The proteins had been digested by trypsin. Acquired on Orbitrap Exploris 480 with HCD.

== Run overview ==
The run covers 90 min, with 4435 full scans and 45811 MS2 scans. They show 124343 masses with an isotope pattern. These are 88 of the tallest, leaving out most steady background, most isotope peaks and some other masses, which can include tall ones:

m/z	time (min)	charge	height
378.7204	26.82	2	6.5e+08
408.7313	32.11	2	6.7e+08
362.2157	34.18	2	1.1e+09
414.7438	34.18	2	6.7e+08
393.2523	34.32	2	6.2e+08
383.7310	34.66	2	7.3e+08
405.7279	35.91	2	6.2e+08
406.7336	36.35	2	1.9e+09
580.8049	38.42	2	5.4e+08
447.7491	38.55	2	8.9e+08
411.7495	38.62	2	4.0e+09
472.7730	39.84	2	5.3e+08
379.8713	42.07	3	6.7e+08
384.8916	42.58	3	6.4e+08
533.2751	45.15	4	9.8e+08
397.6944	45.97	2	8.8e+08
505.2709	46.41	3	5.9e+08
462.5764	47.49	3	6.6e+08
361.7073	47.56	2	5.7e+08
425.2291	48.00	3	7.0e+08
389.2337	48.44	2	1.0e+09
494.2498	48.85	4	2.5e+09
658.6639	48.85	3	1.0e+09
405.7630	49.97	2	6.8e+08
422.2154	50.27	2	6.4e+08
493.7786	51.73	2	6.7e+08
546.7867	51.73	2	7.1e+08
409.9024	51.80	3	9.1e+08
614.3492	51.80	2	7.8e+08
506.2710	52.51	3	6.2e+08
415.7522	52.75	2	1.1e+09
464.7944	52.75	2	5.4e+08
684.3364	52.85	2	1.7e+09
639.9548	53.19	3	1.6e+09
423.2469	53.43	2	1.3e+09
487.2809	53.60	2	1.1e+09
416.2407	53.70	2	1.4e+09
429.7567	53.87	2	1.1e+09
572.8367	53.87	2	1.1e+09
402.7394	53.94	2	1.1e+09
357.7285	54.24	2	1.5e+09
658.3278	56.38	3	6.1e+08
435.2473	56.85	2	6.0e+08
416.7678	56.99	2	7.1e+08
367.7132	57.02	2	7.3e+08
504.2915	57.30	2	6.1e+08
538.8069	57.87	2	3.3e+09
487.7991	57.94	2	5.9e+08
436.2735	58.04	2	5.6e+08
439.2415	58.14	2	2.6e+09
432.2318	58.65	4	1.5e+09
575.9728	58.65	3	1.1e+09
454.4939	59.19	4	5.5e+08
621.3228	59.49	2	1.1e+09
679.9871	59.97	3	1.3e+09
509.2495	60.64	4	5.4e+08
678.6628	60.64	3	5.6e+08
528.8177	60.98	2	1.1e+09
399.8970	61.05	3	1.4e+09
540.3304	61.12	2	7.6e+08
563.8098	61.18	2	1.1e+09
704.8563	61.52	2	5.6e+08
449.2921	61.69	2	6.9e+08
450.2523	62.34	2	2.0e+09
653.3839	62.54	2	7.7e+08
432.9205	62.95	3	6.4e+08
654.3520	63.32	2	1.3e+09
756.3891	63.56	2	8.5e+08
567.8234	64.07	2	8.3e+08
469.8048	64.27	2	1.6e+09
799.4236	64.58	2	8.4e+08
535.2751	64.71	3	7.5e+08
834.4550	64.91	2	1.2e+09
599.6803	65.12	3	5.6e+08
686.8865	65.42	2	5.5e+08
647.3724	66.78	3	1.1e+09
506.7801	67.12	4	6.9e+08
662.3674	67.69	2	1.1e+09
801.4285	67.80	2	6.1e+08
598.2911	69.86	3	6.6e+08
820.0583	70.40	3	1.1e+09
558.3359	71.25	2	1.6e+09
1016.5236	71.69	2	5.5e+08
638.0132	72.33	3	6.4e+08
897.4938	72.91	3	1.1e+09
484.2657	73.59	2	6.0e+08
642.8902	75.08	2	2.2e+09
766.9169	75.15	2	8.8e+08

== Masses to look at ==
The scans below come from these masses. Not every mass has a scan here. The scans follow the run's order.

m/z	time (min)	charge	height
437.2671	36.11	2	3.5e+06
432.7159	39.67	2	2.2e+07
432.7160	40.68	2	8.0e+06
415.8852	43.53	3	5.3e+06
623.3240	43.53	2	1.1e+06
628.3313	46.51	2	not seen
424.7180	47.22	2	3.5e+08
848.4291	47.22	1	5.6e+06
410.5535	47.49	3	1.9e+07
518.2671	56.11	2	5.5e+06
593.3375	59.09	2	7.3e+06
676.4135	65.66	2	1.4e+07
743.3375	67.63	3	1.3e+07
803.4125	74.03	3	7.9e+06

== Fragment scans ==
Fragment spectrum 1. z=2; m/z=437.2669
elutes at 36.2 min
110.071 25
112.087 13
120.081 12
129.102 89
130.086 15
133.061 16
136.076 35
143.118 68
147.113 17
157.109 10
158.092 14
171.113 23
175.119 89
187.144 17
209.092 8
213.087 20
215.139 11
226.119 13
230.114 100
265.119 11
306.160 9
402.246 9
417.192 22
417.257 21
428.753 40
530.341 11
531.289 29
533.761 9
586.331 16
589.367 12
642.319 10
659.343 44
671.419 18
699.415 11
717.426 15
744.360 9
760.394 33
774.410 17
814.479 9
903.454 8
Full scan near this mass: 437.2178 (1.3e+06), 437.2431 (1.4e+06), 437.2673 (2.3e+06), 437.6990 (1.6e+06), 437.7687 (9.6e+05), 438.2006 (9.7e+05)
Call: RQSITIR, likely, 80%; or none of these, long shot, 20%
What each peak is:
112.087  imm(R-NH3)
157.109  y1-H2O
158.092  y1-NH3
175.119  y1
428.753  precursor-NH3^2
586.331  b5
589.367  y5
671.419  a6
699.415  b6
717.426  y6
Another precursor seems to contribute: NKYEDEINKR (3+), giving y3 417.257, y4 530.341, y6 774.410, y7 903.454

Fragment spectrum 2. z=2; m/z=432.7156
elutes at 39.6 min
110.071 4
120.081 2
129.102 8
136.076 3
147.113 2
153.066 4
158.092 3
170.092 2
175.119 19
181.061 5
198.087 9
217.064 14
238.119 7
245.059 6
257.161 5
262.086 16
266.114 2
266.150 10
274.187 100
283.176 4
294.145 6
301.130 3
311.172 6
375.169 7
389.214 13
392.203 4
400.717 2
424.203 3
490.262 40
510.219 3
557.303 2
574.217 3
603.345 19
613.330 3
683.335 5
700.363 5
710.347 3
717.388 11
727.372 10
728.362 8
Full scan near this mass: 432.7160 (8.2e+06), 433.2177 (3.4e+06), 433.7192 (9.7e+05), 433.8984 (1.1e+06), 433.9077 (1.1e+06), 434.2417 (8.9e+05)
Call: M(ox)NITDVR, near certain, 99%
What each peak is:
158.092  y1-NH3
175.119  y1
198.087  b2-CH4SO
245.059  b2-NH3
257.161  y2-NH3
262.086  b2
274.187  y2
311.172  b3-CH4SO
375.169  b3
389.214  y3
400.717  precursor-CH4SO^2
424.203  precursor-NH3^2
490.262  y4
574.217  b5-NH3
603.345  y5
700.363  y6-NH3
717.388  y6

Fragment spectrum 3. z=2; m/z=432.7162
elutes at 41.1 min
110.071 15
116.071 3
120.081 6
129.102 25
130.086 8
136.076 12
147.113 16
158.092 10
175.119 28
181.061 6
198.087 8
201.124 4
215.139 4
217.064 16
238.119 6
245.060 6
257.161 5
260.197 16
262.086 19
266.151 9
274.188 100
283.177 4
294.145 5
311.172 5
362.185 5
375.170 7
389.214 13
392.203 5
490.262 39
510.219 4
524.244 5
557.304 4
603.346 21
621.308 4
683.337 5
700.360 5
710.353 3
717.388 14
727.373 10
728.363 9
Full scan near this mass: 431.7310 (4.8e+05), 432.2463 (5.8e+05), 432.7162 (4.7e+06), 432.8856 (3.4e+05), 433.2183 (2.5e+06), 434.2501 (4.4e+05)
Same precursor as scan 2. The peaks in common include scan 2's b2, b3, y1, y2, y3, y4, y5 and y6.
Call: M(ox)NITDVR, near certain, 99%
What each peak is:
158.092  y1-NH3
175.119  y1
198.087  b2-CH4SO
215.139  int IT
245.060  b2-NH3
257.161  y2-NH3
262.086  b2
274.188  y2
311.172  b3-CH4SO
375.170  b3
389.214  y3
490.262  y4
603.346  y5
700.360  y6-NH3
717.388  y6

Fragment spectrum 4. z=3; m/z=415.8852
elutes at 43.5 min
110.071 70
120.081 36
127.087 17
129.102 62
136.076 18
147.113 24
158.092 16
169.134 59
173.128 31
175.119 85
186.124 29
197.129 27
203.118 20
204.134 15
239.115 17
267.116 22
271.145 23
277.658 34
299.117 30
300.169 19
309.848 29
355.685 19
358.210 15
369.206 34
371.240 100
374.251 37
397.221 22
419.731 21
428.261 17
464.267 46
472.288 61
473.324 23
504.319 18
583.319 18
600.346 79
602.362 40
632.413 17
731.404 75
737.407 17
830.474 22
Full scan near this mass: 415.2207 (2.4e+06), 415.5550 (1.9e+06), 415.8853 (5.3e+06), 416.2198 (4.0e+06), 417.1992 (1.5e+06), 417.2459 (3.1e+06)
Call: M(ox)FLTHQTPVR, near certain, 99%
What each peak is:
110.071  imm(H)
120.081  imm(F)
158.092  y1-NH3
169.134  int PV-CO
175.119  y1
186.124  y3^2
197.129  int PV
239.115  int TH
267.116  a2
369.206  y6^2
371.240  y3
419.731  y7^2
472.288  y4
583.319  y5-NH3
600.346  y5
737.407  y6

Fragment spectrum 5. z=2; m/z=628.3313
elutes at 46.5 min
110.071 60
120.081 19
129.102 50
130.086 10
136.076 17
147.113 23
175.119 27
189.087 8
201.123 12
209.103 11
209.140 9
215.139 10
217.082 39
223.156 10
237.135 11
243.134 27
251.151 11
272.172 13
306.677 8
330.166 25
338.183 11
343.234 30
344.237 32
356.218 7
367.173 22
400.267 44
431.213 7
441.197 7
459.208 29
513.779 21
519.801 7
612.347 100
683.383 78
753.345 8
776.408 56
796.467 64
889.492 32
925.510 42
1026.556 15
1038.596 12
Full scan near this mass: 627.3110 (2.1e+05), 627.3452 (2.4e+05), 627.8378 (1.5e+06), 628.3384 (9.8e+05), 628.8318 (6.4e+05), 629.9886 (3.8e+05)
Call: TQHLGAMLTQR, likely, 75%; or none of these, long shot, 25%
What each peak is:
110.071  imm(H)
175.119  y1
367.173  b3
513.779  y9^2
776.408  y7
889.492  y8
1026.556  y9

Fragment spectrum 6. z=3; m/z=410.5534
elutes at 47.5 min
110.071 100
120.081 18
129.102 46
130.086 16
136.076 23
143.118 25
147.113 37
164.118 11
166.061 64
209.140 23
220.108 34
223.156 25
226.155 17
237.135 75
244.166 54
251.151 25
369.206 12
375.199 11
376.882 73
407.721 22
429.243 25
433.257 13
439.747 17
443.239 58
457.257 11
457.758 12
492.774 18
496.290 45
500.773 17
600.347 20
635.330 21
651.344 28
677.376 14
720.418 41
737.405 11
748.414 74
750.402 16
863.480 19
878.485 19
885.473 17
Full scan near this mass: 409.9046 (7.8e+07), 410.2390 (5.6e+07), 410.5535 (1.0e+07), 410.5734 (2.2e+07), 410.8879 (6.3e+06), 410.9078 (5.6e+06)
Relative to scan 4, the neutral mass is about 16.00 Da lighter. The peaks in common include that scan's y5, y6 and y6^2.
Call: MFLTHQTPVR, toss-up, 60%; or none of these, toss-up, 40%
What each peak is:
110.071  imm(H)
120.081  imm(F)
369.206  y6^2
600.347  y5
737.405  y6

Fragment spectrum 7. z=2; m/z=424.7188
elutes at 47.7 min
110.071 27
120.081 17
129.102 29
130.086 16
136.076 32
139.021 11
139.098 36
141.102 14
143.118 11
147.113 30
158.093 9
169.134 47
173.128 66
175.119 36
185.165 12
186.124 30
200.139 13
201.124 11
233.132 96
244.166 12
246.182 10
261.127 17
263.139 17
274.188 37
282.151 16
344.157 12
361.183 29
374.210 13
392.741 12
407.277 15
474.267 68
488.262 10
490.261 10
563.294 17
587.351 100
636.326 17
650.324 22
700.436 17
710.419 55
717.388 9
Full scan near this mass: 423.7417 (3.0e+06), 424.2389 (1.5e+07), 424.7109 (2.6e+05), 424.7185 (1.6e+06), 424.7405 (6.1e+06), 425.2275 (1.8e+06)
Compared with scan 2, this peptide measures about 15.99 Da lighter. Shared peaks include that scan's y1, y2, y4 and y6.
Call: MNITDVR, very likely, 85%; or none of these, long shot, 15%
What each peak is:
158.093  y1-NH3
175.119  y1
274.188  y2
490.261  y4
717.388  y6
Another precursor seems to contribute: M(ox)IIIGER (2+), giving b2 261.127, y3 361.183, b3 374.210, y4 474.267, y5 587.351, y6 700.436

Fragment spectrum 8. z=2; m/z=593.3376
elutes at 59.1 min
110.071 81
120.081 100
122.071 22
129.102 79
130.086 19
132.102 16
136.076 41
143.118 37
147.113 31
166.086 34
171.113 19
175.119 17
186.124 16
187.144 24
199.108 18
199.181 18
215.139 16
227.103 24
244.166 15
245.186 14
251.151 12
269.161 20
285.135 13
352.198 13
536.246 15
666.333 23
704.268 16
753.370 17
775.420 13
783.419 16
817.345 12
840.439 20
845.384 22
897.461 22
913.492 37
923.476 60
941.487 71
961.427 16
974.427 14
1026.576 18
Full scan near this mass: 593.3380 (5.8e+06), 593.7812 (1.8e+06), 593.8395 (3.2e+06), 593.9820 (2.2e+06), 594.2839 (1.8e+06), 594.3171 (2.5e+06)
Call: AVMRPVEGTIL, near certain, 99%
What each peak is:
132.102  y1
143.118  a2
171.113  b2
245.186  y2
783.419  b7
840.439  b8
913.492  a9
923.476  b9-H2O
941.487  b9

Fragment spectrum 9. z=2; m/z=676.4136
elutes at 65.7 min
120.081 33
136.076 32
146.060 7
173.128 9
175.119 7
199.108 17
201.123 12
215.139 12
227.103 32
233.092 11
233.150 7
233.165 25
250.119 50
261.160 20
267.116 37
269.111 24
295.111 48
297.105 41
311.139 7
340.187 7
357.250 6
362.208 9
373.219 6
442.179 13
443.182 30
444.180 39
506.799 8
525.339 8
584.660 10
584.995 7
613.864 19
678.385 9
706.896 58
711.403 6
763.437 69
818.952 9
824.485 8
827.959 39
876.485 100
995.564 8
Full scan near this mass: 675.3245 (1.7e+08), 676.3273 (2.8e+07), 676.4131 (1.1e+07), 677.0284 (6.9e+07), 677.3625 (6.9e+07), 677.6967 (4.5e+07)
Call: TVLTIIGEPAPLK, very likely, 90%
What each peak is:
173.128  a2
201.123  b2
357.250  y3
525.339  y5
711.403  y7
824.485  y8

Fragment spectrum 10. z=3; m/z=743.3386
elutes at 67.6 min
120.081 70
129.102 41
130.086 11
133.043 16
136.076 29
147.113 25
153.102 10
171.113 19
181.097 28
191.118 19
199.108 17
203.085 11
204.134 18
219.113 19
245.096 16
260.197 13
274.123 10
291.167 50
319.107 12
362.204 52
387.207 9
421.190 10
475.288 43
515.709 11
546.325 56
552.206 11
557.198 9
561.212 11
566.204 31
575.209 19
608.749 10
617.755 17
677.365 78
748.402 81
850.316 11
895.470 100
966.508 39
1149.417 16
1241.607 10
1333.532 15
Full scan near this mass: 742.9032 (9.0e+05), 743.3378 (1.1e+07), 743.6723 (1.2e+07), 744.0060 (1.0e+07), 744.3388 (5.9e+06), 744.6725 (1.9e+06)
Call: none found

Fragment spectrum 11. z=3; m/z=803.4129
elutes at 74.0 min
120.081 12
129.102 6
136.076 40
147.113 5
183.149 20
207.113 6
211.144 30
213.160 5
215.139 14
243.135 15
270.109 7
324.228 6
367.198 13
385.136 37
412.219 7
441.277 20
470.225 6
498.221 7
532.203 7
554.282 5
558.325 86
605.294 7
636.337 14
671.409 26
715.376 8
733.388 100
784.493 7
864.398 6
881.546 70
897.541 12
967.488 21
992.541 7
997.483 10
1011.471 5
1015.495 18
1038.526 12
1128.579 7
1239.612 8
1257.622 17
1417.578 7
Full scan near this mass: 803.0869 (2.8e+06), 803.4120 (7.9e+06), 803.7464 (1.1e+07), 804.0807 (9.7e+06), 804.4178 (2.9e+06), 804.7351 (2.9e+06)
Call: LGGTVEDLTELELAYAPPFSSAK, very likely, 90%
What each peak is:
120.081  imm(F)
129.102  y1-H2O
136.076  imm(Y)
147.113  y1
367.198  y7^2
636.337  y6
715.376  y7-H2O
733.388  y7
967.488  y9
997.483  b10-H2O
1015.495  b10
1038.526  y10
1128.579  b11
1239.612  b12-H2O
1257.622  b12

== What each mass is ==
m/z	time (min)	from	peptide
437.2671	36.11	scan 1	RQSITIR (uncertain)
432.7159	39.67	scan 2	M(ox)NITDVR
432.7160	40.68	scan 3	M(ox)NITDVR
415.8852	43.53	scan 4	M(ox)FLTHQTPVR
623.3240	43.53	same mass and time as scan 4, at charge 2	M(ox)FLTHQTPVR
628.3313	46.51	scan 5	TQHLGAMLTQR (uncertain)
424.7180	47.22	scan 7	MNITDVR
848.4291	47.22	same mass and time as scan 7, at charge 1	MNITDVR
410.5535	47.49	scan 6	MFLTHQTPVR (uncertain)
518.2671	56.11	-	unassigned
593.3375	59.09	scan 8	AVMRPVEGTIL
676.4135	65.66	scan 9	TVLTIIGEPAPLK
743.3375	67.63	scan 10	unassigned
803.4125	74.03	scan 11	LGGTVEDLTELELAYAPPFSSAK